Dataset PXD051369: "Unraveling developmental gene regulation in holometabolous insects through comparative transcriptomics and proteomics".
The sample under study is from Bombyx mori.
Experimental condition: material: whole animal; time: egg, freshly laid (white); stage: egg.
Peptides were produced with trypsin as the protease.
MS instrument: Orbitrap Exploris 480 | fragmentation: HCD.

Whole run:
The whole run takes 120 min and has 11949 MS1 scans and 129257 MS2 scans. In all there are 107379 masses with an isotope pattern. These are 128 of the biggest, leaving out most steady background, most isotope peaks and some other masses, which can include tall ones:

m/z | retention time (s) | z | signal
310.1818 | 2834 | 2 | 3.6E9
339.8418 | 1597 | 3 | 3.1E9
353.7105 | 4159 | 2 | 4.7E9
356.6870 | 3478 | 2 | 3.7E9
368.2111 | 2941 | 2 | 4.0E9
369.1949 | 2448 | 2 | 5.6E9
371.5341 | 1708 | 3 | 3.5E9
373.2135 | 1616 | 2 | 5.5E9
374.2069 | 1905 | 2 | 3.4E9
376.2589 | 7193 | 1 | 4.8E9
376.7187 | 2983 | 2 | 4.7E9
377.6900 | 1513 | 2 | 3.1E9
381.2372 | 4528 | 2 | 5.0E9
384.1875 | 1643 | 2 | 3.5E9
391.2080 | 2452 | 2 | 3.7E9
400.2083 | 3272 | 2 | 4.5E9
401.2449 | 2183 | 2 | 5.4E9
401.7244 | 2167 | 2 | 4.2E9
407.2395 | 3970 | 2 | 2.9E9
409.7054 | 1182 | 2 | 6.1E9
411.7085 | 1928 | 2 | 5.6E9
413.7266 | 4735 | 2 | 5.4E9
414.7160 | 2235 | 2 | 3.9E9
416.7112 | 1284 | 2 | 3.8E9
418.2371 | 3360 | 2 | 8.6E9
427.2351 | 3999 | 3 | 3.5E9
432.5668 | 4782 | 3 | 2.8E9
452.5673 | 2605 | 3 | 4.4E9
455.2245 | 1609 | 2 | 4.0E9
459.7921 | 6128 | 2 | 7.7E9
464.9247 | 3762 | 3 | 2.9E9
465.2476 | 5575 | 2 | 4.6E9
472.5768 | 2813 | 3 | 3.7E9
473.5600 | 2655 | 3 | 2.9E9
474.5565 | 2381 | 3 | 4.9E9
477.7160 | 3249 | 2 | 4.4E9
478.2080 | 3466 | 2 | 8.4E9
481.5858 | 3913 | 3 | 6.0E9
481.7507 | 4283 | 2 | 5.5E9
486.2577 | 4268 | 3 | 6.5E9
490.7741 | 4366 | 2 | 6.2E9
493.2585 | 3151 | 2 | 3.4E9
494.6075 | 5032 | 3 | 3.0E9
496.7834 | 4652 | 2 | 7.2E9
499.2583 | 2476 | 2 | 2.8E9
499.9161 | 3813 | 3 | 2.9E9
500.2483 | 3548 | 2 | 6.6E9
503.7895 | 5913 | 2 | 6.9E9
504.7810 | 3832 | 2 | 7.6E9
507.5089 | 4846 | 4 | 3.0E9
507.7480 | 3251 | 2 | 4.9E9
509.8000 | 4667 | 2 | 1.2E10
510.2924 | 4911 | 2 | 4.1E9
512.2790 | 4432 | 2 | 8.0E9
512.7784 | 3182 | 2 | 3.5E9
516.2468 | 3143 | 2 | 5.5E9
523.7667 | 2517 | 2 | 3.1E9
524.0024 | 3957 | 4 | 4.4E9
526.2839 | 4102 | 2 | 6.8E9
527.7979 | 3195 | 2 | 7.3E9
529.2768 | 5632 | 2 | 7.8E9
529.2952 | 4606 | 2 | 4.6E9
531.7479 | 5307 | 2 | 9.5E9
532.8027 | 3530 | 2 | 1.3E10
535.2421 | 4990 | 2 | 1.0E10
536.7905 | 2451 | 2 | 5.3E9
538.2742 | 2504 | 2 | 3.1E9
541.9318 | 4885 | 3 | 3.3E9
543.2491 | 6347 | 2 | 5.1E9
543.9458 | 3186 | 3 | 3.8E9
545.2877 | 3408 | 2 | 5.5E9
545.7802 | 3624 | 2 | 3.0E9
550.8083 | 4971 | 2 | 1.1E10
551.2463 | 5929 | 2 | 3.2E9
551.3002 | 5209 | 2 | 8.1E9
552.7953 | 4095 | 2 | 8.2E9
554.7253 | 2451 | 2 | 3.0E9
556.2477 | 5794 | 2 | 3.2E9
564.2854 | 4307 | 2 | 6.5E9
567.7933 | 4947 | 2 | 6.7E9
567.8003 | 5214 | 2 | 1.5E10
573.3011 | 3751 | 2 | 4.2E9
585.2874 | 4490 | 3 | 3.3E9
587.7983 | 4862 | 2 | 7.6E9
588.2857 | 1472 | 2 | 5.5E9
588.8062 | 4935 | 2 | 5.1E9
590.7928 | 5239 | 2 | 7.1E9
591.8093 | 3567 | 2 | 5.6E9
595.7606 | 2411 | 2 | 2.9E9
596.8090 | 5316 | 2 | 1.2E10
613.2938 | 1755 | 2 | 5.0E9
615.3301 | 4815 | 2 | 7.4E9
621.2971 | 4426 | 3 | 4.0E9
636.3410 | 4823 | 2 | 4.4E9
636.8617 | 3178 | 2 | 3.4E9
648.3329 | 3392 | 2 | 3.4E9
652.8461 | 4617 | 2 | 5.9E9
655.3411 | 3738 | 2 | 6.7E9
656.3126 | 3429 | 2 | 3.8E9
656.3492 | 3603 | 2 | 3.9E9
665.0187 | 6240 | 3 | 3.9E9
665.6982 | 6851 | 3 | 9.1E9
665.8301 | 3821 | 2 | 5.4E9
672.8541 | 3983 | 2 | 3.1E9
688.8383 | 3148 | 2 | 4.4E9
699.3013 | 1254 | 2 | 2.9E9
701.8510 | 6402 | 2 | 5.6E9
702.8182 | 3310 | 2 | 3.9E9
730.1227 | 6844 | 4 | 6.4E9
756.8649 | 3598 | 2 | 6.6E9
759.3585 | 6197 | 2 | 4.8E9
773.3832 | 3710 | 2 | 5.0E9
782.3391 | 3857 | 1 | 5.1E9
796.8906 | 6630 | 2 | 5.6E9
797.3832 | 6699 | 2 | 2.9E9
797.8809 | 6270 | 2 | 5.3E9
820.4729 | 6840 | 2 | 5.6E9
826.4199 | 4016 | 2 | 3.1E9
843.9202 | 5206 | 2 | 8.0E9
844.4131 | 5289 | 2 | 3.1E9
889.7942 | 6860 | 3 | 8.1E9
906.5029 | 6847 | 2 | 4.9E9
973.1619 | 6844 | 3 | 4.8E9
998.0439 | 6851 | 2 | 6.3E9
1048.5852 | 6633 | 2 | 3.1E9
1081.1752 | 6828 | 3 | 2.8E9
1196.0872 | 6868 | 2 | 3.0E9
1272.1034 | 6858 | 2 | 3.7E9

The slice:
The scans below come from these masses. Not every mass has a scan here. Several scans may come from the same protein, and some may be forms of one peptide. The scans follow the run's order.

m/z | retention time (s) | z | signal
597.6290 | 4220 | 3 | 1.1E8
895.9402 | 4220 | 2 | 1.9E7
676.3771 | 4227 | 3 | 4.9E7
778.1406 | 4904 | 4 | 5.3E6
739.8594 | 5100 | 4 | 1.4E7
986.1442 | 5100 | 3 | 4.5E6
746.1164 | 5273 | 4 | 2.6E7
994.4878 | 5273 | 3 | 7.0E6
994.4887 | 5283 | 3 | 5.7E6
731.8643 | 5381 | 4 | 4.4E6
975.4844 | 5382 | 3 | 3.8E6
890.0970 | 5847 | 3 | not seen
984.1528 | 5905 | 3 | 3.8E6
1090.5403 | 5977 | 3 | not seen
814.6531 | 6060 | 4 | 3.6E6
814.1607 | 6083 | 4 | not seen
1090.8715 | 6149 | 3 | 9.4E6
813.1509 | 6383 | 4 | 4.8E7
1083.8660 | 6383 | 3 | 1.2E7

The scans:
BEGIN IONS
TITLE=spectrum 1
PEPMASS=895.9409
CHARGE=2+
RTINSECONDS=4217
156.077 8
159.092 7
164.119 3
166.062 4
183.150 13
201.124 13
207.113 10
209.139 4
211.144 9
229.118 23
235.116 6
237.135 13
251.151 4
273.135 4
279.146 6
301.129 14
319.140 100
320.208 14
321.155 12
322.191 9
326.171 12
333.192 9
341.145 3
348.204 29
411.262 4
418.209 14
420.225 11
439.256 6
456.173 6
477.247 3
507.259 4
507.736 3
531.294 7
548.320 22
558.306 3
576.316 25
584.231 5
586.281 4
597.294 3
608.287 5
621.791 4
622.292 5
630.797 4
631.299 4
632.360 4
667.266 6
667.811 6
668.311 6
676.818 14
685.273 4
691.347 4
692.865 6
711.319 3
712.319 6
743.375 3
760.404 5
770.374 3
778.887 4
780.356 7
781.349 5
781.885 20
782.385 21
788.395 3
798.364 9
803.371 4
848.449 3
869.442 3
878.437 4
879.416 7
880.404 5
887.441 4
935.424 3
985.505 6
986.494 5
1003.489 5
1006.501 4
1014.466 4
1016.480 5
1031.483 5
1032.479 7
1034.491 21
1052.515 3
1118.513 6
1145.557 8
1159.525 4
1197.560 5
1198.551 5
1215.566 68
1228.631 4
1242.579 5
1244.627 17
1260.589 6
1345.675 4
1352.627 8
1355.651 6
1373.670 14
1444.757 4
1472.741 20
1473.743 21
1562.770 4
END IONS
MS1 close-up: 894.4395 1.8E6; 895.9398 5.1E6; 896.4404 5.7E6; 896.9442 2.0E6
Matches:
* VEPLHPDQDQTLVHY [0.99]
Ions assigned: {"319.140": "y2", "418.209": "y3", "531.294": "y4", "760.404": "y6", "1003.489": "y8", "1118.513": "y9", "1215.566": "y10", "608.287": "y10^2", "1352.627": "y11", "676.818": "y11^2", "1562.770": "y13", "781.885": "y13^2", "229.118": "b2", "326.171": "b3", "439.256": "b4", "576.316": "b5", "788.395": "b7", "1031.483": "b9", "1260.589": "b11", "630.797": "b11^2", "1373.670": "b12", "1472.741": "b13", "301.129": "y2-H2O", "743.375": "y6-NH3", "1197.560": "y10-H2O", "1198.551": "y10-NH3", "667.811": "y11-H2O^2", "558.306": "b5-H2O", "507.736": "b9-NH3^2", "1242.579": "b11-H2O", "621.791": "b11-H2O^2", "1355.651": "b12-H2O", "201.124": "a2", "411.262": "a4", "548.320": "a5", "1345.675": "a12", "183.150": "PL-CO internal", "209.139": "VH-CO internal", "211.144": "PL internal", "237.135": "VH internal", "251.151": "LH internal", "341.145": "PDQ internal", "348.204": "PLH internal", "456.173": "PDQD internal", "477.247": "EPLH internal", "584.231": "PDQDQ internal", "622.292": "b11-H2O^2 M+1", "631.299": "b11^2 M+1", "668.311": "y11-H2O^2 M+1", "782.385": "y13^2 M+1", "1473.743": "b13 M+1"}

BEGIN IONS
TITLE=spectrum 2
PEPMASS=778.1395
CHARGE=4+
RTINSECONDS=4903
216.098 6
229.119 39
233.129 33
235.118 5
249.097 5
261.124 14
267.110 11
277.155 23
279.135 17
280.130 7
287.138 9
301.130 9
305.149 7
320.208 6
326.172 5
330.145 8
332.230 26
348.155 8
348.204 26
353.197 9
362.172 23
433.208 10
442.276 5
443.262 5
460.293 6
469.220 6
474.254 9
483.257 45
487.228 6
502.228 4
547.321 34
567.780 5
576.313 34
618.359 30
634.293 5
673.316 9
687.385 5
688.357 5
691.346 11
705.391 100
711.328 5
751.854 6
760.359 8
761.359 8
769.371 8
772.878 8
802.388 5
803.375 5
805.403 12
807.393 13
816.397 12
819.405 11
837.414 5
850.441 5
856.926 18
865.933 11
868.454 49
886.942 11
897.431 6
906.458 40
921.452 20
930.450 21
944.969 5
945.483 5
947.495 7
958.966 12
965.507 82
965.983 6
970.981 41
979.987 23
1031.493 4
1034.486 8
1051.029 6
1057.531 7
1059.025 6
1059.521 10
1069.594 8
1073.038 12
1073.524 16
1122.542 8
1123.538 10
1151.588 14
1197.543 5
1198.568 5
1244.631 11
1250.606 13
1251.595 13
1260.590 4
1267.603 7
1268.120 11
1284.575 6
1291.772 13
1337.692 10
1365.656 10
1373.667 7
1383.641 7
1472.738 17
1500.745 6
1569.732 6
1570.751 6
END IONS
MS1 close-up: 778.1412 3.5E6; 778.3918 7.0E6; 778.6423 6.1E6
Relative to scan 1, the neutral mass is about 1318.66 Da heavier. The peaks in common include that scan's b2, b3, b5, b9, b11, b12 and b13.
Matches:
* VEPLHPDQDQTLVHYSVWPYSASQK[Carbamidomethyl]K [0.65]
* VEPLHPDQDQTLVHYSVWPYSASQKK[Carbamidomethyl] [0.05]
Localization is not certain.
Ions assigned, taking the likeliest candidate: {"332.230": "y2", "460.293": "y3", "547.321": "y4", "618.359": "y5", "705.391": "y6", "353.197": "y6^2", "868.454": "y7", "965.507": "y8", "483.257": "y8^2", "1151.588": "y9", "1337.692": "y11", "1500.745": "y12", "819.405": "y13^2", "229.119": "b2", "326.172": "b3", "576.313": "b5", "1031.493": "b9", "1260.590": "b11", "1373.667": "b12", "1472.738": "b13", "805.403": "b14^2", "886.942": "b15^2", "930.450": "b16^2", "979.987": "b17^2", "1073.038": "b18^2", "802.388": "b20^3", "442.276": "y3-H2O", "443.262": "y3-NH3", "687.385": "y6-H2O", "688.357": "y6-NH3", "850.441": "y7-H2O", "947.495": "y8-H2O", "474.254": "y8-H2O^2", "567.780": "y9-NH3^2", "921.452": "b16-H2O^2", "970.981": "b17-H2O^2", "216.098": "SQ internal", "233.129": "PY-CO internal", "235.118": "HP internal", "261.124": "PY internal", "287.138": "ASQ internal", "301.130": "HY internal", "330.145": "PYS-H2O internal", "348.155": "PYS internal", "348.204": "PLH internal", "487.228": "VHYS internal"}

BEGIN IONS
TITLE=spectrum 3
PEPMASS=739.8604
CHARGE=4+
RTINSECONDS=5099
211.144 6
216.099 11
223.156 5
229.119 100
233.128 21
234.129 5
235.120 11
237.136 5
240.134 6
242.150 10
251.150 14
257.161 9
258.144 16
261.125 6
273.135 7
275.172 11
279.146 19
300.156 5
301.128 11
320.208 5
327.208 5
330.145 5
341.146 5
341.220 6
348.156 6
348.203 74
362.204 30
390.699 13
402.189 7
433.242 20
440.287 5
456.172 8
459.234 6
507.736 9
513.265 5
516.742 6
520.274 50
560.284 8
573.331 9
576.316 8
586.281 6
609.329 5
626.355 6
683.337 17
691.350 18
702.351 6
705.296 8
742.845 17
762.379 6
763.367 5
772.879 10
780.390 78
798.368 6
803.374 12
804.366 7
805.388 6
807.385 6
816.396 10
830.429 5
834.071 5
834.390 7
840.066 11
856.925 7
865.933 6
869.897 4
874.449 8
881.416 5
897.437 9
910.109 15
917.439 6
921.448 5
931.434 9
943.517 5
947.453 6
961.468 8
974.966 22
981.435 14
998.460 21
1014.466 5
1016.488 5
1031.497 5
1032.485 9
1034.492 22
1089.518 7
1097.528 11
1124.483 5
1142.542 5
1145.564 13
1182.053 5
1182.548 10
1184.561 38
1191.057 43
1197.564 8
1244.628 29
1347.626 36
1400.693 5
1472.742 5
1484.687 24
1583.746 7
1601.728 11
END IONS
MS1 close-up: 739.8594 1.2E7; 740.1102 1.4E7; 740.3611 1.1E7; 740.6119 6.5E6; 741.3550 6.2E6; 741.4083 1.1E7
Against scan 1, the neutral mass is about 1165.55 Da heavier. Recurring here: that scan's b2, b5 and b13. Shifted by that mass, divided by the ion's charge: that scan's y2 to 1484.687 (y12 here), y3 to 1583.746 (y13 here), y10^2 to 1191.057 (y20^2 here).
Matches:
* VEPLHPDQDQTLVHYSVW[Dioxidation]PYSASQK [0.90]
Ions assigned: {"275.172": "y2", "362.204": "y3", "433.242": "y4", "520.274": "y5", "683.337": "y6", "780.390": "y7", "390.699": "y7^2", "998.460": "y8", "1097.528": "y9", "1184.561": "y10", "1347.626": "y11", "1484.687": "y12", "742.845": "y12^2", "1583.746": "y13", "1142.542": "y19^2", "1191.057": "y20^2", "840.066": "y21^3", "910.109": "y23^3", "229.119": "b2", "576.316": "b5", "1472.742": "b13", "257.161": "y2-H2O", "258.144": "y2-NH3", "762.379": "y7-H2O", "763.367": "y7-NH3", "981.435": "y8-NH3", "1182.053": "y20-H2O^2", "1182.548": "y20-NH3^2", "507.736": "b9-NH3^2", "921.448": "b16-H2O^2", "211.144": "PL internal", "216.099": "SQ internal", "223.156": "LH-CO internal", "233.128": "PY-CO internal", "235.120": "HP internal", "237.136": "VH internal", "251.150": "LH internal", "261.125": "PY internal", "273.135": "HY-CO internal", "301.128": "HY internal", "330.145": "PYS-H2O internal", "341.146": "PDQ internal", "348.156": "PYS internal", "348.203": "PLH internal", "456.172": "PDQD internal", "560.284": "PLHPD internal", "234.129": "PY-CO internal M+1"}

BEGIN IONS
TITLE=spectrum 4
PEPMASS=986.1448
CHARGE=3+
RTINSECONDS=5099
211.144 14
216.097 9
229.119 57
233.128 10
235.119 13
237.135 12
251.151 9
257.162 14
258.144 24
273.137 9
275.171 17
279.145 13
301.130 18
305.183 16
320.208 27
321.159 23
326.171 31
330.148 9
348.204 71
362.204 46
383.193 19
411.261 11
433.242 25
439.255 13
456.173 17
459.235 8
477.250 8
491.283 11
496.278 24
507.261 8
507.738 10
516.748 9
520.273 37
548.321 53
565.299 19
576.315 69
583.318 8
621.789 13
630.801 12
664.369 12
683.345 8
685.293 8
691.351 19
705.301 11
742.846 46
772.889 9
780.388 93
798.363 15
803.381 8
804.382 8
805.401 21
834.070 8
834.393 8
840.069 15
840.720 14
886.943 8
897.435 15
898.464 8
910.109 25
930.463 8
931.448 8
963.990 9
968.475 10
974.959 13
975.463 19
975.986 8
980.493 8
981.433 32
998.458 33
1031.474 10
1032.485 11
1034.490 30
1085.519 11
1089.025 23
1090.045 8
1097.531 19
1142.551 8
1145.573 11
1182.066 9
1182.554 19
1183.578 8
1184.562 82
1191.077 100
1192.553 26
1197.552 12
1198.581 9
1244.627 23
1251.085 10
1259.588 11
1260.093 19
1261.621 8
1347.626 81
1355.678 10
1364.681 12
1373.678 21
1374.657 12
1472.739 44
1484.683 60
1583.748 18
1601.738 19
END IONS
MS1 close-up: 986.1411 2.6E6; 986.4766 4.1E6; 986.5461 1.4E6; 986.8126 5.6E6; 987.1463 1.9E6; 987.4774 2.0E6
Same neutral mass as scan 3, at another charge and at about the same time. Shared peaks include that scan's y9, y10, y11, y12, y12^2, y13, y20^2 and y23^3.
Matches:
* VEPLHPDQDQTLVHYSVW[Dioxidation]PYSASQK [0.90]
Ions assigned: {"275.171": "y2", "362.204": "y3", "433.242": "y4", "520.273": "y5", "683.345": "y6", "780.388": "y7", "998.458": "y8", "1097.531": "y9", "1184.562": "y10", "1347.626": "y11", "1484.683": "y12", "742.846": "y12^2", "1583.748": "y13", "1191.077": "y20^2", "1259.588": "y21^2", "910.109": "y23^3", "229.119": "b2", "326.171": "b3", "439.255": "b4", "576.315": "b5", "1031.474": "b9", "630.801": "b11^2", "1373.678": "b12", "1472.739": "b13", "805.401": "b14^2", "886.943": "b15^2", "930.463": "b16^2", "1089.025": "b18^2", "257.162": "y2-H2O", "258.144": "y2-NH3", "981.433": "y8-NH3", "1182.066": "y20-H2O^2", "1182.554": "y20-NH3^2", "1251.085": "y21-NH3^2", "507.738": "b9-NH3^2", "621.789": "b11-H2O^2", "1355.678": "b12-H2O", "411.261": "a4", "548.321": "a5", "211.144": "PL internal", "216.097": "SQ internal", "235.119": "HP internal", "237.135": "VH internal", "251.151": "LH internal", "273.137": "HY-CO internal", "301.130": "HY internal", "348.204": "PLH internal", "456.173": "PDQD internal", "477.250": "EPLH internal", "1032.485": "b9 M+1", "1260.093": "y21^2 M+1"}

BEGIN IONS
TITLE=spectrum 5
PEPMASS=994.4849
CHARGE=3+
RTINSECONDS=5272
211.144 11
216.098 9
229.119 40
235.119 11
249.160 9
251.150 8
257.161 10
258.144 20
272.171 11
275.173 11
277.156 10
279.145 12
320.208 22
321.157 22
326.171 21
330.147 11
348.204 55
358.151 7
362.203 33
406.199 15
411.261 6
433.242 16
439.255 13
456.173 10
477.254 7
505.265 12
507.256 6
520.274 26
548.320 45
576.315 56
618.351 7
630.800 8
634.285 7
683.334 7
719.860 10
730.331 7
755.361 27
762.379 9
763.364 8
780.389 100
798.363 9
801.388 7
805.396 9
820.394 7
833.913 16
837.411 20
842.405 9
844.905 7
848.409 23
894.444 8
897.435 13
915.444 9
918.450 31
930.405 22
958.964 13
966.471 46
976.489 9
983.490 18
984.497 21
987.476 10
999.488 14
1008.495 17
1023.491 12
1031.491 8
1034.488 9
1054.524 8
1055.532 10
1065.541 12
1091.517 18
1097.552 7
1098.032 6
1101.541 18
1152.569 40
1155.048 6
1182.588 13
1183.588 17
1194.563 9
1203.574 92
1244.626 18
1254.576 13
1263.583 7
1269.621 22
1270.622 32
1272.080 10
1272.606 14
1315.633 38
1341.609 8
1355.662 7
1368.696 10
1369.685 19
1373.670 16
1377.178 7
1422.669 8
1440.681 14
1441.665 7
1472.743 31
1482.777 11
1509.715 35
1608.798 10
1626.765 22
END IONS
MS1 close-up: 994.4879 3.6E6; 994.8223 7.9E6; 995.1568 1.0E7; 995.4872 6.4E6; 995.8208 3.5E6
Compared with scan 4, this peptide measures about 25.02 Da heavier. Shared peaks include scan 4's b12, b13, y2, y3, y4, y5, y6 and y7. Shifted by that mass, divided by the ion's charge: scan 4's b18^2 to 1101.541, y12 to 1509.715, y12^2 to 755.361, y13 to 1608.798, y20^2 to 1203.574.
Matches:
* VEPLHPDQDQTLVH[Carbamidomethyl]YSVWPYSASQK [0.90]
Ions assigned: {"275.173": "y2", "362.203": "y3", "433.242": "y4", "520.274": "y5", "683.334": "y6", "780.389": "y7", "966.471": "y8", "1065.541": "y9", "1152.569": "y10", "1315.633": "y11", "1509.715": "y12", "755.361": "y12^2", "1608.798": "y13", "1155.048": "y19^2", "1203.574": "y20^2", "1377.178": "y23^2", "918.450": "y23^3", "229.119": "b2", "326.171": "b3", "439.255": "b4", "576.315": "b5", "1031.491": "b9", "630.800": "b11^2", "1373.670": "b12", "1472.743": "b13", "833.913": "b14^2", "915.444": "b15^2", "958.964": "b16^2", "1008.495": "b17^2", "1101.541": "b18^2", "257.161": "y2-H2O", "258.144": "y2-NH3", "762.379": "y7-H2O", "763.364": "y7-NH3", "1194.563": "y20-H2O^2", "1263.583": "y21-NH3^2", "1355.662": "b12-H2O", "999.488": "b17-H2O^2", "411.261": "a4", "548.320": "a5", "211.144": "PL internal", "216.098": "SQ internal", "235.119": "HP internal", "251.150": "LH internal", "348.204": "PLH internal", "358.151": "H[Carbamidomethyl]Y internal", "456.173": "PDQD internal", "634.285": "PYSASQ internal"}

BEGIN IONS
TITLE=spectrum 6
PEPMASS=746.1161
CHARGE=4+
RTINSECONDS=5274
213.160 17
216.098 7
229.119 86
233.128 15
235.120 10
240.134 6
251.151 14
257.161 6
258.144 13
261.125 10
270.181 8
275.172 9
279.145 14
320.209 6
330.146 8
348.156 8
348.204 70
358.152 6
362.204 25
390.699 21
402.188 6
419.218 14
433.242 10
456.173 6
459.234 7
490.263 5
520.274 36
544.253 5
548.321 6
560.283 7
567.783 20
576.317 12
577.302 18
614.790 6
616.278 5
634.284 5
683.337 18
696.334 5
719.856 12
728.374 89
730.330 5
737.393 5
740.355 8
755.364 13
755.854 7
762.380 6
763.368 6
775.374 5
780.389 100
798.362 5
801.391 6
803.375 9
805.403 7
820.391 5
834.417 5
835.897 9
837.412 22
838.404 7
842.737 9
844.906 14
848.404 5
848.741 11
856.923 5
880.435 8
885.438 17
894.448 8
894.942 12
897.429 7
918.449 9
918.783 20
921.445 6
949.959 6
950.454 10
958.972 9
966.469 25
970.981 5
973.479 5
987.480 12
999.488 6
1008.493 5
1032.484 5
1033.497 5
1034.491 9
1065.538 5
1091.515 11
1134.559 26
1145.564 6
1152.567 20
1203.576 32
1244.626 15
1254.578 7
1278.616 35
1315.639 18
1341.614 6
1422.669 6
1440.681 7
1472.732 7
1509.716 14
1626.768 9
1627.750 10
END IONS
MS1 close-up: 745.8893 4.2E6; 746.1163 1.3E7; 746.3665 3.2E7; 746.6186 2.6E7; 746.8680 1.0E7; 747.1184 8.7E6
The same neutral mass as scan 5, in a different charge state and at about the same time. Recurring here: scan 5's y8, y9, y10, y11, y12, y12^2, y20^2 and y23^3.
Matches:
* VEPLHPDQDQTLVH[Carbamidomethyl]YSVWPYSASQK [0.75]
Ions assigned: {"275.172": "y2", "362.204": "y3", "433.242": "y4", "520.274": "y5", "683.337": "y6", "780.389": "y7", "390.699": "y7^2", "966.469": "y8", "1065.538": "y9", "1152.567": "y10", "1315.639": "y11", "1509.716": "y12", "755.364": "y12^2", "1033.497": "y17^2", "1203.576": "y20^2", "848.404": "y21^3", "918.449": "y23^3", "229.119": "b2", "576.317": "b5", "1472.732": "b13", "958.972": "b16^2", "1008.493": "b17^2", "257.161": "y2-H2O", "258.144": "y2-NH3", "762.380": "y7-H2O", "763.368": "y7-NH3", "1134.559": "y10-H2O", "567.783": "y10-H2O^2", "949.959": "b16-H2O^2", "950.454": "b16-NH3^2", "999.488": "b17-H2O^2", "548.321": "a5", "213.160": "LV internal", "216.098": "SQ internal", "233.128": "PY-CO internal", "235.120": "HP internal", "251.151": "LH internal", "261.125": "PY internal", "330.146": "PYS-H2O internal", "348.156": "PYS internal", "348.204": "PLH internal", "358.152": "H[Carbamidomethyl]Y internal", "456.173": "PDQD internal", "544.253": "VH[Carbamidomethyl]YS internal", "560.283": "PLHPD internal", "634.284": "PYSASQ internal", "848.741": "y21^3 M+1", "918.783": "y23^3 M+1"}

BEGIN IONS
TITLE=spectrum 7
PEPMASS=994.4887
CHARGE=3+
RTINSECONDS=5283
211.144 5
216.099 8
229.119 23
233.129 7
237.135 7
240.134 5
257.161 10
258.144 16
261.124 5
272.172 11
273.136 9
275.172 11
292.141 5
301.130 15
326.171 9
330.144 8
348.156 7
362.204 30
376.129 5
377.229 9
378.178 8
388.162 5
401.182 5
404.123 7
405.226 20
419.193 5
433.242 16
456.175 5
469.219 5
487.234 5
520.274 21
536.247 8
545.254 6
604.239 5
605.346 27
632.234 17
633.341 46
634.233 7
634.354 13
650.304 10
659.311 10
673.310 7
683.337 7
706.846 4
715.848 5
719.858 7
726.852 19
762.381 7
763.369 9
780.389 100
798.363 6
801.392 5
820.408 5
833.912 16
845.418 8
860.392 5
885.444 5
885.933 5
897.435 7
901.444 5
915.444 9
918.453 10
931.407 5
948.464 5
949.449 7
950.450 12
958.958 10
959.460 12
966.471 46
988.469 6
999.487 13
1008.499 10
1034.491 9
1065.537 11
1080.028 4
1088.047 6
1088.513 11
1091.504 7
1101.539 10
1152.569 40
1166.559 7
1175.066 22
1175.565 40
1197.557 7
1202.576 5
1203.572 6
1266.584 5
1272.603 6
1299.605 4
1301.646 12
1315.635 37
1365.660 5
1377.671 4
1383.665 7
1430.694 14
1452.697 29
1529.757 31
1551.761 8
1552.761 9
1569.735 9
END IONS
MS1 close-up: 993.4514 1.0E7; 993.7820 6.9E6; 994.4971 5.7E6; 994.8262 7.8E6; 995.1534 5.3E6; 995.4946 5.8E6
Same precursor as scan 5 and at about the same time. A modification may sit on another residue here, which would move the fragments between the two sites. The peaks in common include that scan's y5, y6, y7, y8, y9, y10, y11 and y23^3.
Matches:
* VEPLH[Carbamidomethyl]PDQDQTLVHYSVWPYSASQK [0.75]
Ions assigned: {"275.172": "y2", "362.204": "y3", "433.242": "y4", "520.274": "y5", "683.337": "y6", "780.389": "y7", "966.471": "y8", "1065.537": "y9", "1152.569": "y10", "1315.635": "y11", "1452.697": "y12", "726.852": "y12^2", "1551.761": "y13", "1175.066": "y20^2", "918.453": "y23^3", "229.119": "b2", "326.171": "b3", "633.341": "b5", "845.418": "b7", "1088.513": "b9", "659.311": "b11^2", "1430.694": "b12", "715.848": "b12^2", "1529.757": "b13", "833.912": "b14^2", "915.444": "b15^2", "958.958": "b16^2", "1008.499": "b17^2", "1101.539": "b18^2", "257.161": "y2-H2O", "258.144": "y2-NH3", "762.381": "y7-H2O", "763.369": "y7-NH3", "948.464": "y8-H2O", "949.449": "y8-NH3", "1166.559": "y20-NH3^2", "536.247": "b9-NH3^2", "1299.605": "b11-H2O", "650.304": "b11-H2O^2", "706.846": "b12-H2O^2", "950.450": "b16-NH3^2", "999.487": "b17-H2O^2", "1266.584": "b21-NH3^2", "605.346": "a5", "211.144": "PL internal", "216.099": "SQ internal", "233.129": "PY-CO internal", "237.135": "VH internal", "261.124": "PY internal", "273.136": "HY-CO internal", "292.141": "H[Carbamidomethyl]P internal", "301.130": "HY internal", "330.144": "PYS-H2O internal", "348.156": "PYS internal", "388.162": "HYS internal", "405.226": "PLH[Carbamidomethyl] internal", "419.193": "PYSA internal", "456.175": "PDQD internal", "487.234": "VHYS internal", "959.460": "b16^2 M+1", "1175.565": "y20^2 M+1", "1552.761": "y13 M+1"}

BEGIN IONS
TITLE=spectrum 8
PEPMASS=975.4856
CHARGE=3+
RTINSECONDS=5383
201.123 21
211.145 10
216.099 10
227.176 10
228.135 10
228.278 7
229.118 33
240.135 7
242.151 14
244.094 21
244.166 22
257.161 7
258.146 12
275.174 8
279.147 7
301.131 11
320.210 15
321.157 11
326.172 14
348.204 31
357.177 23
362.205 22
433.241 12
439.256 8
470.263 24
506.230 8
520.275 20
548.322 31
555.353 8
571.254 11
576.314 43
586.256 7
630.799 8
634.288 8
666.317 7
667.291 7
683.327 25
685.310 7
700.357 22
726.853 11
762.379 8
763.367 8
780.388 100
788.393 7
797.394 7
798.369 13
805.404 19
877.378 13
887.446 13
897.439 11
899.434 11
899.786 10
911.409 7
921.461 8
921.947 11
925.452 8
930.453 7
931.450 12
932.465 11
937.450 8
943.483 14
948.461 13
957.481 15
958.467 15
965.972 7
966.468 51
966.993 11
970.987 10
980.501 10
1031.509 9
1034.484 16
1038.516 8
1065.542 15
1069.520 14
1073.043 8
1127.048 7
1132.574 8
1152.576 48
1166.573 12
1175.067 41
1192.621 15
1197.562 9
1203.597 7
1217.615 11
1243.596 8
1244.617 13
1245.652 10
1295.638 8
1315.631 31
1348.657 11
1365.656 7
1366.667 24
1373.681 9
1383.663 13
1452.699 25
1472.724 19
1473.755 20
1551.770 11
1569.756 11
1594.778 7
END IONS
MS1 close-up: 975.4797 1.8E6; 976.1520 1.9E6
Compared with scan 5, this peptide measures about 57.00 Da lighter. The peaks in common include that scan's y4, y5, y6, y7, y8, y9, y10 and y11. Shifted by that mass, divided by the ion's charge: scan 5's b14^2 to 805.404, b16^2 to 930.453, b18^2 to 1073.043, y12 to 1452.699, y12^2 to 726.853.
Matches:
* VEPLHPDQDQTLVHYSVWPYSASQK [0.90]
Ions assigned: {"275.174": "y2", "362.205": "y3", "433.241": "y4", "520.275": "y5", "683.327": "y6", "780.388": "y7", "966.468": "y8", "1065.542": "y9", "1152.576": "y10", "1315.631": "y11", "1452.699": "y12", "726.853": "y12^2", "1551.770": "y13", "1175.067": "y20^2", "1243.596": "y21^2", "1348.657": "y23^2", "229.118": "b2", "326.172": "b3", "439.256": "b4", "576.314": "b5", "788.393": "b7", "630.799": "b11^2", "1373.681": "b12", "1472.724": "b13", "805.404": "b14^2", "930.453": "b16^2", "1073.043": "b18^2", "257.161": "y2-H2O", "258.146": "y2-NH3", "666.317": "y6-NH3", "762.379": "y7-H2O", "763.367": "y7-NH3", "948.461": "y8-H2O", "899.434": "b8-NH3", "921.461": "b16-H2O^2", "921.947": "b16-NH3^2", "970.987": "b17-H2O^2", "201.123": "a2", "548.322": "a5", "211.145": "PL internal", "216.099": "SQ internal", "244.094": "DQ internal", "301.131": "HY internal", "348.204": "PLH internal", "506.230": "PYSAS internal", "634.288": "PYSASQ internal"}

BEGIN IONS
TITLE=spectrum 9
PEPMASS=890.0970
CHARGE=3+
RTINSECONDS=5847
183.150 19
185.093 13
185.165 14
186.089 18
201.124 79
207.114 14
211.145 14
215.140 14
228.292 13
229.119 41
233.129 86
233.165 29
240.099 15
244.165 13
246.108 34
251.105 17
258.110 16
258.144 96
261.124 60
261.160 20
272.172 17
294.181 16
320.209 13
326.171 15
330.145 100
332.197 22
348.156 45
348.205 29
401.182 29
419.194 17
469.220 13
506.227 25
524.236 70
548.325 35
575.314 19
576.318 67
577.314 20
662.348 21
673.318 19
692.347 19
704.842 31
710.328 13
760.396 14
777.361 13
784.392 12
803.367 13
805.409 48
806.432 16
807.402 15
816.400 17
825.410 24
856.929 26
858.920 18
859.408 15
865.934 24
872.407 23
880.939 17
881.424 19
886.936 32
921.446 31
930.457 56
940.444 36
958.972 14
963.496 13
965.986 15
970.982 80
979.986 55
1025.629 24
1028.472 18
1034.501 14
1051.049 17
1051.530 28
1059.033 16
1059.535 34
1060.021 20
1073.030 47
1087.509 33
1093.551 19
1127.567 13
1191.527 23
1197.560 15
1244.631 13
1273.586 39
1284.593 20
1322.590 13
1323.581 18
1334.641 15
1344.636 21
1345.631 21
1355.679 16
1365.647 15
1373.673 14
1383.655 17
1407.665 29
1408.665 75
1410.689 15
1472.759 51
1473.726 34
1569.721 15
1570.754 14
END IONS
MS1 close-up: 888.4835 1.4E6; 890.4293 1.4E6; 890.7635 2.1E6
Against scan 8, the neutral mass is about 256.17 Da lighter. The peaks in common include that scan's b2, b3, b5, b12, b14^2, b16^2 and b18^2.
Matches:
* VEPLHPDQDQTLVHYSVWPYSAS [0.99]
Ions assigned: {"524.236": "y5", "710.328": "y6", "1408.665": "y12", "704.842": "y12^2", "229.119": "b2", "326.171": "b3", "576.318": "b5", "1373.673": "b12", "1472.759": "b13", "805.409": "b14^2", "886.936": "b15^2", "930.457": "b16^2", "979.986": "b17^2", "1073.030": "b18^2", "246.108": "y3-H2O", "506.227": "y5-H2O", "1355.679": "b12-H2O", "921.446": "b16-H2O^2", "970.982": "b17-H2O^2", "1273.586": "b22-NH3^2", "201.124": "a2", "1334.641": "prec^2", "330.145": "PYS-H2O internal", "348.156": "PYS internal", "348.205": "PLH internal", "419.194": "PYSA internal"}

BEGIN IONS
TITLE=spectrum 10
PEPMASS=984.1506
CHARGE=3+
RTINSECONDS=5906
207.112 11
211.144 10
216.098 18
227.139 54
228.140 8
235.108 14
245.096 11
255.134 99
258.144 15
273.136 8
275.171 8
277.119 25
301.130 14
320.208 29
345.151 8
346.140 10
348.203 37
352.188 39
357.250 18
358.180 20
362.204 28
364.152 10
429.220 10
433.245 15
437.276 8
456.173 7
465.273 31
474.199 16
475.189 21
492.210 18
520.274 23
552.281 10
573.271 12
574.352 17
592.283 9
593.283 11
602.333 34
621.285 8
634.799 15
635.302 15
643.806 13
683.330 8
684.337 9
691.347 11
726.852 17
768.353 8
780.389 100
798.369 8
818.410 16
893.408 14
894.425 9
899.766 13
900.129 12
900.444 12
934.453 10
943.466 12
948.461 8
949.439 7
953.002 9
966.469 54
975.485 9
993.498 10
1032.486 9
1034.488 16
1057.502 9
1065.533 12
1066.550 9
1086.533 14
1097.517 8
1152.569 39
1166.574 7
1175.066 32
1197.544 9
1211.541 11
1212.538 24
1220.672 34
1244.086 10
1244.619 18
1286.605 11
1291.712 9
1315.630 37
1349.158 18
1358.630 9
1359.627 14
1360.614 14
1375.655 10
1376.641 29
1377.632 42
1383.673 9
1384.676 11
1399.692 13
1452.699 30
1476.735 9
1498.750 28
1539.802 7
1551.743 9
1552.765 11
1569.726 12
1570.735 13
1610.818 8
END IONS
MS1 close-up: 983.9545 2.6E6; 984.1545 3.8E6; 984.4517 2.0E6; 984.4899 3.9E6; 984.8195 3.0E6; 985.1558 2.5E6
Relative to scan 8, this peptide measures about 26.00 Da heavier. Shared peaks include that scan's y8, y9, y10, y11, y12, y12^2, y13 and y20^2. Moved by the same mass, divided by the ion's charge: scan 8's b11^2 to 643.806, b12 to 1399.692, b13 to 1498.750, b14^2 to 818.410, b16^2 to 943.466.
Matches:
* [Delta:H(2)C(2)]-VEPLHPDQDQTLVHYSVWPYSASQK [0.90]
Ions assigned: {"275.171": "y2", "362.204": "y3", "433.245": "y4", "520.274": "y5", "683.330": "y6", "780.389": "y7", "966.469": "y8", "1065.533": "y9", "1152.569": "y10", "1315.630": "y11", "1452.699": "y12", "726.852": "y12^2", "1551.743": "y13", "1175.066": "y20^2", "255.134": "b2", "352.188": "b3", "465.273": "b4", "602.333": "b5", "1057.502": "b9", "593.283": "b10^2", "1286.605": "b11", "643.806": "b11^2", "1399.692": "b12", "1498.750": "b13", "818.410": "b14^2", "943.466": "b16^2", "258.144": "y2-NH3", "948.461": "y8-H2O", "949.439": "y8-NH3", "634.799": "b11-H2O^2", "635.302": "b11-NH3^2", "691.347": "b12-H2O^2", "934.453": "b16-H2O^2", "227.139": "a2", "437.276": "a4", "211.144": "PL internal", "216.098": "SQ internal", "273.136": "HY-CO internal", "301.130": "HY internal", "348.203": "PLH internal", "456.173": "PDQD internal"}

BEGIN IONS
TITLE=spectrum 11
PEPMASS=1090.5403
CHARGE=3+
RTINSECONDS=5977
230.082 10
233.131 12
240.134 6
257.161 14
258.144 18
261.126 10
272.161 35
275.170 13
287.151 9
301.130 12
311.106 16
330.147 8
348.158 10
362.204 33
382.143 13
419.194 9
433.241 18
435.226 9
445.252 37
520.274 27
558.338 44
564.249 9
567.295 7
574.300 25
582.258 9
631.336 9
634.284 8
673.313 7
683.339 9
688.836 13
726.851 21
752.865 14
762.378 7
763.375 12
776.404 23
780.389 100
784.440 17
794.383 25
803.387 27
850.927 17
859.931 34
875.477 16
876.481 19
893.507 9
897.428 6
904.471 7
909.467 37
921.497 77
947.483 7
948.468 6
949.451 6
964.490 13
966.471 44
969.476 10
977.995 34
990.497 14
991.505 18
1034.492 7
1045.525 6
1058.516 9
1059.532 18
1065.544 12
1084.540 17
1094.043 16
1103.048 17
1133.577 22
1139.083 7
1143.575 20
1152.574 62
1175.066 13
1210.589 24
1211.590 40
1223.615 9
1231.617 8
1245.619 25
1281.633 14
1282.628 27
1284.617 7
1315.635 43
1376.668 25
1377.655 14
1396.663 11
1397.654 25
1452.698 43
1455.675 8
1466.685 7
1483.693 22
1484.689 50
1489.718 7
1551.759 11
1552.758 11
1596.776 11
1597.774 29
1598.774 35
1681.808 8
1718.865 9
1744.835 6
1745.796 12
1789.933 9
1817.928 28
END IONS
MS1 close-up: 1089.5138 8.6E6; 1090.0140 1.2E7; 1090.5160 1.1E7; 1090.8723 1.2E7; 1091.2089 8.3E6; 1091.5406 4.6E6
Matches:
* [Acetyl]-FRVEPLHPDQDQTLVHYSVWPYSASQK [0.25]
Ions assigned: {"275.170": "y2", "362.204": "y3", "433.241": "y4", "520.274": "y5", "683.339": "y6", "780.389": "y7", "966.471": "y8", "1065.544": "y9", "1152.574": "y10", "1315.635": "y11", "1452.698": "y12", "726.851": "y12^2", "1551.759": "y13", "947.483": "y16^2", "1175.066": "y20^2", "445.252": "b3", "574.300": "b4", "784.440": "b6", "921.497": "b7", "1133.577": "b9", "567.295": "b9^2", "1376.668": "b11", "688.836": "b11^2", "752.865": "b12^2", "803.387": "b13^2", "1718.865": "b14", "859.931": "b14^2", "1817.928": "b15", "909.467": "b15^2", "977.995": "b16^2", "1059.532": "b17^2", "1103.048": "b18^2", "1245.619": "b20^2", "257.161": "y2-H2O", "258.144": "y2-NH3", "762.378": "y7-H2O", "948.468": "y8-H2O", "949.451": "y8-NH3", "904.471": "b7-NH3", "794.383": "b13-H2O^2", "850.927": "b14-H2O^2", "969.476": "b16-NH3^2", "1094.043": "b18-H2O^2", "1143.575": "b19-H2O^2", "1489.718": "b25-NH3^2", "893.507": "a7", "1789.933": "a15", "1084.540": "prec-H2O^3", "233.131": "PY-CO internal", "261.126": "PY internal", "301.130": "HY internal", "330.147": "PYS-H2O internal", "348.158": "PYS internal", "419.194": "PYSA internal", "634.284": "PYSASQ internal", "1552.758": "y13 M+1"}

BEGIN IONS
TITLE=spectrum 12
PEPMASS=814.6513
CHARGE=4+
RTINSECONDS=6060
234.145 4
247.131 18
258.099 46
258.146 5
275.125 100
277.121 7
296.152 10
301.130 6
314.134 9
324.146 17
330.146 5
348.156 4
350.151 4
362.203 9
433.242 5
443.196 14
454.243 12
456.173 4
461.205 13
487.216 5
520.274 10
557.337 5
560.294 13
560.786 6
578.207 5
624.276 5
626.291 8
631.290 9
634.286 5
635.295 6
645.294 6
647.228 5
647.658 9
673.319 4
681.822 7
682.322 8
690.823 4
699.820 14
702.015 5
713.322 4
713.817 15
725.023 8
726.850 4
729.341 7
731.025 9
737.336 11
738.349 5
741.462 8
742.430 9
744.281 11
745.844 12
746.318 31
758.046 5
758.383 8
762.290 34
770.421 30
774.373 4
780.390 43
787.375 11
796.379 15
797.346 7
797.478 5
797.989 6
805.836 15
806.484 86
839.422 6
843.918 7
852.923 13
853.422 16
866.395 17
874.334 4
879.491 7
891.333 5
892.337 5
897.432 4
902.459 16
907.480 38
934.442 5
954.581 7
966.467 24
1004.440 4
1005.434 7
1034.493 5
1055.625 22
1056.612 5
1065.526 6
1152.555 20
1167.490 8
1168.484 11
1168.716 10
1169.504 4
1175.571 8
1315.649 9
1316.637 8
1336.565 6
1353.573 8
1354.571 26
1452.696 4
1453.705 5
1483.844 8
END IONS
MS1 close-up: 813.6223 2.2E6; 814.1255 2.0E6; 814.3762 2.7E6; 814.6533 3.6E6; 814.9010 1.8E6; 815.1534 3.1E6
Matches:
* [Formyl]-FRVEPLHPDQDQTLVHYSVWPYSASQK [0.45]
Ions assigned: {"362.203": "y3", "433.242": "y4", "520.274": "y5", "780.390": "y7", "966.467": "y8", "1065.526": "y9", "1152.555": "y10", "1315.649": "y11", "1452.696": "y12", "726.850": "y12^2", "770.421": "b6", "907.480": "b7", "454.243": "b7^2", "681.822": "b11^2", "796.379": "b13^2", "852.923": "b14^2", "902.459": "b15^2", "647.658": "b16^3", "702.015": "b17^3", "731.025": "b18^3", "258.146": "y2-NH3", "1453.705": "y25-H2O^2", "673.319": "b11-NH3^2", "737.336": "b12-NH3^2", "787.375": "b13-H2O^2", "843.918": "b14-H2O^2", "742.430": "a6", "330.146": "PYS-H2O internal", "348.156": "PYS internal", "456.173": "PDQD internal", "634.286": "PYSASQ internal", "682.322": "b11^2 M+1", "853.422": "b14^2 M+1"}

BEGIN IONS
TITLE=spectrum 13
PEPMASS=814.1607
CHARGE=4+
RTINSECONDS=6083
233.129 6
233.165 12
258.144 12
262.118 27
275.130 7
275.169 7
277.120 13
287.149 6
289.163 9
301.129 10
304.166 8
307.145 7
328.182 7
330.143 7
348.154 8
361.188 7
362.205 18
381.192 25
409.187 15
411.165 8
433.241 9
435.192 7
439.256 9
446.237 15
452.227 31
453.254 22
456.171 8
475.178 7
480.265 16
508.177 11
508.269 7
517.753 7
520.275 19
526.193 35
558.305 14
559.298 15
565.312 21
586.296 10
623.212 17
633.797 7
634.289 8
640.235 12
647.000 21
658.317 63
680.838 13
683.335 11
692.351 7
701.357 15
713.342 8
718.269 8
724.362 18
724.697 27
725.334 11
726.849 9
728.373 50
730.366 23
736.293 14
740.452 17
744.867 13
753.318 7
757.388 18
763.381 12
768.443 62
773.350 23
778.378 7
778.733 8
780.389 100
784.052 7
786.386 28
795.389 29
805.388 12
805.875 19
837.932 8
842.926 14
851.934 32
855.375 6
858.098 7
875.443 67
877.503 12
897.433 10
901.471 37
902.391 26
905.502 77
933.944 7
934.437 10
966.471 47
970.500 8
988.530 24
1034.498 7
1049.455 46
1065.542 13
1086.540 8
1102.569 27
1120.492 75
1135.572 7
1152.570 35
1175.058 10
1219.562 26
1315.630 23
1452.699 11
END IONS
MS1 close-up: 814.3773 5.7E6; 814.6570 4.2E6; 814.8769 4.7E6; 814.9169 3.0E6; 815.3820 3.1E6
Compared with scan 10, this peptide measures about 303.18 Da heavier. Shared peaks include that scan's y7, y8, y9, y10, y11, y12, y12^2 and y20^2. Moved by the same mass, divided by the ion's charge: scan 10's b2 to 558.305 (b4 here), b4 to 768.443 (b6 here), b5 to 905.502 (b7 here), b10^2 to 744.867 (b12^2 here), b11^2 to 795.389 (b13^2 here).
Matches:
* [Delta:H(2)C(2)]-FRVEPLHPDQDQTLVHYSVWPYSASQK [0.55]
Ions assigned: {"275.169": "y2", "362.205": "y3", "433.241": "y4", "520.275": "y5", "683.335": "y6", "780.389": "y7", "966.471": "y8", "1065.542": "y9", "1152.570": "y10", "1315.630": "y11", "658.317": "y11^2", "1452.699": "y12", "726.849": "y12^2", "1175.058": "y20^2", "558.305": "b4", "328.182": "b5^2", "768.443": "b6", "905.502": "b7", "453.254": "b7^2", "559.298": "b9^2", "680.838": "b11^2", "744.867": "b12^2", "795.389": "b13^2", "851.934": "b14^2", "901.471": "b15^2", "647.000": "b16^3", "701.357": "b17^3", "730.366": "b18^3", "763.381": "b19^3", "258.144": "y2-NH3", "786.386": "b13-H2O^2", "842.926": "b14-H2O^2", "1086.540": "b18-NH3^2", "1135.572": "b19-H2O^2", "740.452": "a6", "877.503": "a7", "301.129": "HY internal", "330.143": "PYS-H2O internal", "348.154": "PYS internal", "439.256": "VEPL internal", "456.171": "PDQD internal", "634.289": "PYSASQ internal"}

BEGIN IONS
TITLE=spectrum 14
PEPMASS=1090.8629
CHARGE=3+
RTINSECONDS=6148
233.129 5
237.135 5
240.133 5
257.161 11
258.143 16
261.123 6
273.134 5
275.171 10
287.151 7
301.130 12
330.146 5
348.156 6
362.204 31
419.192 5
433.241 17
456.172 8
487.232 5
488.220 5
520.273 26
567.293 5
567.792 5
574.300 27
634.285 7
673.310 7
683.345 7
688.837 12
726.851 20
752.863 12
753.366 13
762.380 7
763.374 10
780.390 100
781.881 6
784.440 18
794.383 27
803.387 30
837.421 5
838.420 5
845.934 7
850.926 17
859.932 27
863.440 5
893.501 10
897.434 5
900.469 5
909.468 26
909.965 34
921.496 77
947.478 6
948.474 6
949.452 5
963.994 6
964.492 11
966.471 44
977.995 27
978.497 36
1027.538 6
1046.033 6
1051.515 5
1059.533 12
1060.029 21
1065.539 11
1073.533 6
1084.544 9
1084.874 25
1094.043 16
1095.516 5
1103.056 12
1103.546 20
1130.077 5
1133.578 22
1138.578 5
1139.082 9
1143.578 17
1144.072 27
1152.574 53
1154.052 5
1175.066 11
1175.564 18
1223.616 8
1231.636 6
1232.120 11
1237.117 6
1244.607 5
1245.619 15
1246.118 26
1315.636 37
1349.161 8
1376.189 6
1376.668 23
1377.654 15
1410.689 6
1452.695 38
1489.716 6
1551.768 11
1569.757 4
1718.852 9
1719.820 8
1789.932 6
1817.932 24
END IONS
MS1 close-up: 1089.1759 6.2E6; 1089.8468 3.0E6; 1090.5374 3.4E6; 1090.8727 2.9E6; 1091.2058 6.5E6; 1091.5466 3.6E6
Matches: unknown

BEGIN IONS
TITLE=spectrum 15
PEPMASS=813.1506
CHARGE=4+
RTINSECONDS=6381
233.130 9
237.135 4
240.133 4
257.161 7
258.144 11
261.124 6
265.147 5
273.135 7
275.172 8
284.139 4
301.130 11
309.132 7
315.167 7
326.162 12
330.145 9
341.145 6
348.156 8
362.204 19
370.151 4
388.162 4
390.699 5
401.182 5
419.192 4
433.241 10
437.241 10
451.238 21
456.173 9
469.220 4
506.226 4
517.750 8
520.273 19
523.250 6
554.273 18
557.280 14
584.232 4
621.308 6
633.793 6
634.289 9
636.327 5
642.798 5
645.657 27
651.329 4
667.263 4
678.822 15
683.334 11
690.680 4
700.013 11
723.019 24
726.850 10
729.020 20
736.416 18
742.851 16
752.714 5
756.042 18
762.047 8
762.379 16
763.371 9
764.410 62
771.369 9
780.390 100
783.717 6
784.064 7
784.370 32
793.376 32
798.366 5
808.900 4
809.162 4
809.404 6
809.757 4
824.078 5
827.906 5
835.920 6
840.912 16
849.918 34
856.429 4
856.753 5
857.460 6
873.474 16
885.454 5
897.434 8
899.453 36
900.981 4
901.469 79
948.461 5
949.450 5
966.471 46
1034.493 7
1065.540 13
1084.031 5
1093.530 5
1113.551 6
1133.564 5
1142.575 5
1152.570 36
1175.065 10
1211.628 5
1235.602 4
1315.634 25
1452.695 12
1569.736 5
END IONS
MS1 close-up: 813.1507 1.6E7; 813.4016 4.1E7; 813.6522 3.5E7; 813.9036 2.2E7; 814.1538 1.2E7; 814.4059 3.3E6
Against scan 5, this peptide measures about 268.14 Da heavier. The peaks in common include scan 5's y4, y5, y6, y7, y8, y9, y10 and y11. Shifted by that mass, divided by the ion's charge: that scan's b17^2 to 1142.575 (b19^2 here), b18^2 to 1235.602 (b20^2 here).
Matches:
* FRVEPLHPDQDQTLVHYSVWPYSASQK, carrying a sodium ion in place of a proton (+21.982 Da) at an undetermined site [0.90]
Ions assigned: {"275.172": "y2", "362.204": "y3", "433.241": "y4", "520.273": "y5", "683.334": "y6", "780.390": "y7", "390.699": "y7^2", "966.471": "y8", "1065.540": "y9", "1152.570": "y10", "1315.634": "y11", "1452.695": "y12", "726.850": "y12^2", "1175.065": "y20^2", "783.717": "y20^3", "554.273": "b4", "651.329": "b5", "326.162": "b5^2", "764.410": "b6", "901.469": "b7", "451.238": "b7^2", "1113.551": "b9", "557.280": "b9^2", "621.308": "b10^2", "678.822": "b11^2", "742.851": "b12^2", "793.376": "b13^2", "849.918": "b14^2", "899.453": "b15^2", "645.657": "b16^3", "700.013": "b17^3", "729.020": "b18^3", "1142.575": "b19^2", "762.047": "b19^3", "1235.602": "b20^2", "824.078": "b20^3", "856.429": "b21^3", "257.161": "y2-H2O", "258.144": "y2-NH3", "762.379": "y7-H2O", "763.371": "y7-NH3", "948.461": "y8-H2O", "949.450": "y8-NH3", "784.370": "b13-H2O^2", "840.912": "b14-H2O^2", "1084.031": "b18-H2O^2", "1133.564": "b19-H2O^2", "736.416": "a6", "873.474": "a7", "808.900": "prec-NH3^4", "233.130": "PY-CO internal", "237.135": "VH internal", "261.124": "PY internal", "273.135": "HY-CO internal", "284.139": "WP internal", "301.130": "HY internal", "330.145": "VE[Cation:Na]P-H2O internal", "341.145": "PDQ internal", "348.156": "VE[Cation:Na]P internal", "370.151": "HYS-H2O internal", "388.162": "HYS internal", "419.192": "PYSA internal", "456.173": "PDQD internal", "506.226": "PYSAS internal", "584.232": "PDQDQ internal", "634.289": "PYSASQ internal"}

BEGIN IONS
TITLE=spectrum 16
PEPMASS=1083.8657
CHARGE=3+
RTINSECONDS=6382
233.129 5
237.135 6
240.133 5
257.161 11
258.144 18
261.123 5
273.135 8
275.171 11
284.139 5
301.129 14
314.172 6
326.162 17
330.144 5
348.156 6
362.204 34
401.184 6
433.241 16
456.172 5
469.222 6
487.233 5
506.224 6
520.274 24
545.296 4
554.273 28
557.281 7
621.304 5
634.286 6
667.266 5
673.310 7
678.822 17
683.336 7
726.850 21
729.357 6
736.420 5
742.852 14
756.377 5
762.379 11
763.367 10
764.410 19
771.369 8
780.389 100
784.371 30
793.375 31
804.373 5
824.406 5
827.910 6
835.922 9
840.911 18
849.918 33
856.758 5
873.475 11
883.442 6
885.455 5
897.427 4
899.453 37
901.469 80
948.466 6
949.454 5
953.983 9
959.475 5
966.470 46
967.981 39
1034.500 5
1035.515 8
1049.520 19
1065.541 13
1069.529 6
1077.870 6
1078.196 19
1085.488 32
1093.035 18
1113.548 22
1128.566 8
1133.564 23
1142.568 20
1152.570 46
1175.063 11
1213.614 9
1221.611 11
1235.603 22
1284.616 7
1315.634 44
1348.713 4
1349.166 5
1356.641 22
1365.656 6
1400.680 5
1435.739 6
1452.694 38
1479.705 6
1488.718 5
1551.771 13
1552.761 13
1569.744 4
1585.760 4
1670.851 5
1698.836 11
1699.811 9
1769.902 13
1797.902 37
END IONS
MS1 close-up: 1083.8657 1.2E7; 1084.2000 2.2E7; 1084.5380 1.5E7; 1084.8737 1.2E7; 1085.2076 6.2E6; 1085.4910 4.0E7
The same neutral mass as scan 15, in a different charge state and at about the same time. Shared peaks include scan 15's y7, y8, y9, y10, y11, y12, y12^2 and y20^2.
Matches:
* FRVEPLHPDQDQTLVHYSVWPYSASQK plus a sodium ion in place of a proton (+21.982 Da), site not determined [0.90]
Ions assigned: {"275.171": "y2", "362.204": "y3", "433.241": "y4", "520.274": "y5", "683.336": "y6", "780.389": "y7", "966.470": "y8", "1065.541": "y9", "1152.570": "y10", "1315.634": "y11", "1452.694": "y12", "726.850": "y12^2", "1551.771": "y13", "883.442": "y15^2", "1175.063": "y20^2", "554.273": "b4", "326.162": "b5^2", "764.410": "b6", "901.469": "b7", "1113.548": "b9", "557.281": "b9^2", "621.304": "b10^2", "1356.641": "b11", "678.822": "b11^2", "742.852": "b12^2", "1585.760": "b13", "793.375": "b13^2", "1698.836": "b14", "849.918": "b14^2", "1797.902": "b15", "899.453": "b15^2", "967.981": "b16^2", "1049.520": "b17^2", "1093.035": "b18^2", "1142.568": "b19^2", "1235.603": "b20^2", "1365.656": "b22^2", "257.161": "y2-H2O", "258.144": "y2-NH3", "762.379": "y7-H2O", "763.367": "y7-NH3", "948.466": "y8-H2O", "949.454": "y8-NH3", "824.406": "y14-NH3^2", "784.371": "b13-H2O^2", "840.911": "b14-H2O^2", "959.475": "b16-NH3^2", "1133.564": "b19-H2O^2", "1400.680": "b23-NH3^2", "1479.705": "b25-NH3^2", "873.475": "a7", "1769.902": "a15", "1077.870": "prec-H2O^3", "1078.196": "prec-NH3^3", "233.129": "PY-CO internal", "237.135": "VH internal", "261.123": "PY internal", "273.135": "HY-CO internal", "284.139": "WP internal", "301.129": "HY internal", "330.144": "VE[Cation:Na]P-H2O internal", "348.156": "VE[Cation:Na]P internal", "456.172": "PDQD internal", "487.233": "VHYS internal", "506.224": "PYSAS internal", "634.286": "PYSASQ internal", "1552.761": "y13 M+1"}

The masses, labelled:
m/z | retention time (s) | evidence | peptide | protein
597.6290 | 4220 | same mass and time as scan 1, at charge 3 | VEPLHPDQDQTLVHY | VG
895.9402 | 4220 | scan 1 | VEPLHPDQDQTLVHY | VG
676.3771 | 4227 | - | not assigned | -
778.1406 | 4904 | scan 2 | VEPLHPDQDQTLVHYSVWPYSASQK[Carbamidomethyl]K (uncertain) | VG, if the peptide is right
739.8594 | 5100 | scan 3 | VEPLHPDQDQTLVHYSVW[Dioxidation]PYSASQK | VG
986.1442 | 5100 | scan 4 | VEPLHPDQDQTLVHYSVW[Dioxidation]PYSASQK | VG
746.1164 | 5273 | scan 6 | VEPLHPDQDQTLVH[Carbamidomethyl]YSVWPYSASQK (uncertain) | VG, if the peptide is right
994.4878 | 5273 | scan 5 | VEPLHPDQDQTLVH[Carbamidomethyl]YSVWPYSASQK | VG
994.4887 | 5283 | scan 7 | VEPLH[Carbamidomethyl]PDQDQTLVHYSVWPYSASQK (uncertain) | VG, if the peptide is right
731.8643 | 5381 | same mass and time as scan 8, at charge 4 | VEPLHPDQDQTLVHYSVWPYSASQK | VG
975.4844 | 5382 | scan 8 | VEPLHPDQDQTLVHYSVWPYSASQK | VG
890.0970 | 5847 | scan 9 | VEPLHPDQDQTLVHYSVWPYSAS | VG
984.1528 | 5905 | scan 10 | [Delta:H(2)C(2)]-VEPLHPDQDQTLVHYSVWPYSASQK | VG
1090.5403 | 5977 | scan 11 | [Acetyl]-FRVEPLHPDQDQTLVHYSVWPYSASQK (only a guess) | VG, if the peptide is right
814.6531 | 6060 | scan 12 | [Formyl]-FRVEPLHPDQDQTLVHYSVWPYSASQK (only a guess) | VG, if the peptide is right
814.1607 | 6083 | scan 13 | [Delta:H(2)C(2)]-FRVEPLHPDQDQTLVHYSVWPYSASQK (uncertain) | VG, if the peptide is right
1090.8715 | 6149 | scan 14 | not assigned | -
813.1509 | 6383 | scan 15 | FRVEPLHPDQDQTLVHYSVWPYSASQK, carrying a sodium ion in place of a proton (+21.982 Da) at an undetermined site | VG
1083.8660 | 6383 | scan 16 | FRVEPLHPDQDQTLVHYSVWPYSASQK with a sodium ion in place of a proton (+21.982 Da); the site is not settled | VG

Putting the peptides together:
- Scans 1, 3, 4, 5, 8, 9, 10, 15 and 16: 4 peptides of Vitellogenin (VG, Q27309). These scans cover residues 1031-1057 of its 1782 residues. Scans 2, 6, 7, 11, 12 and 13 may belong here too.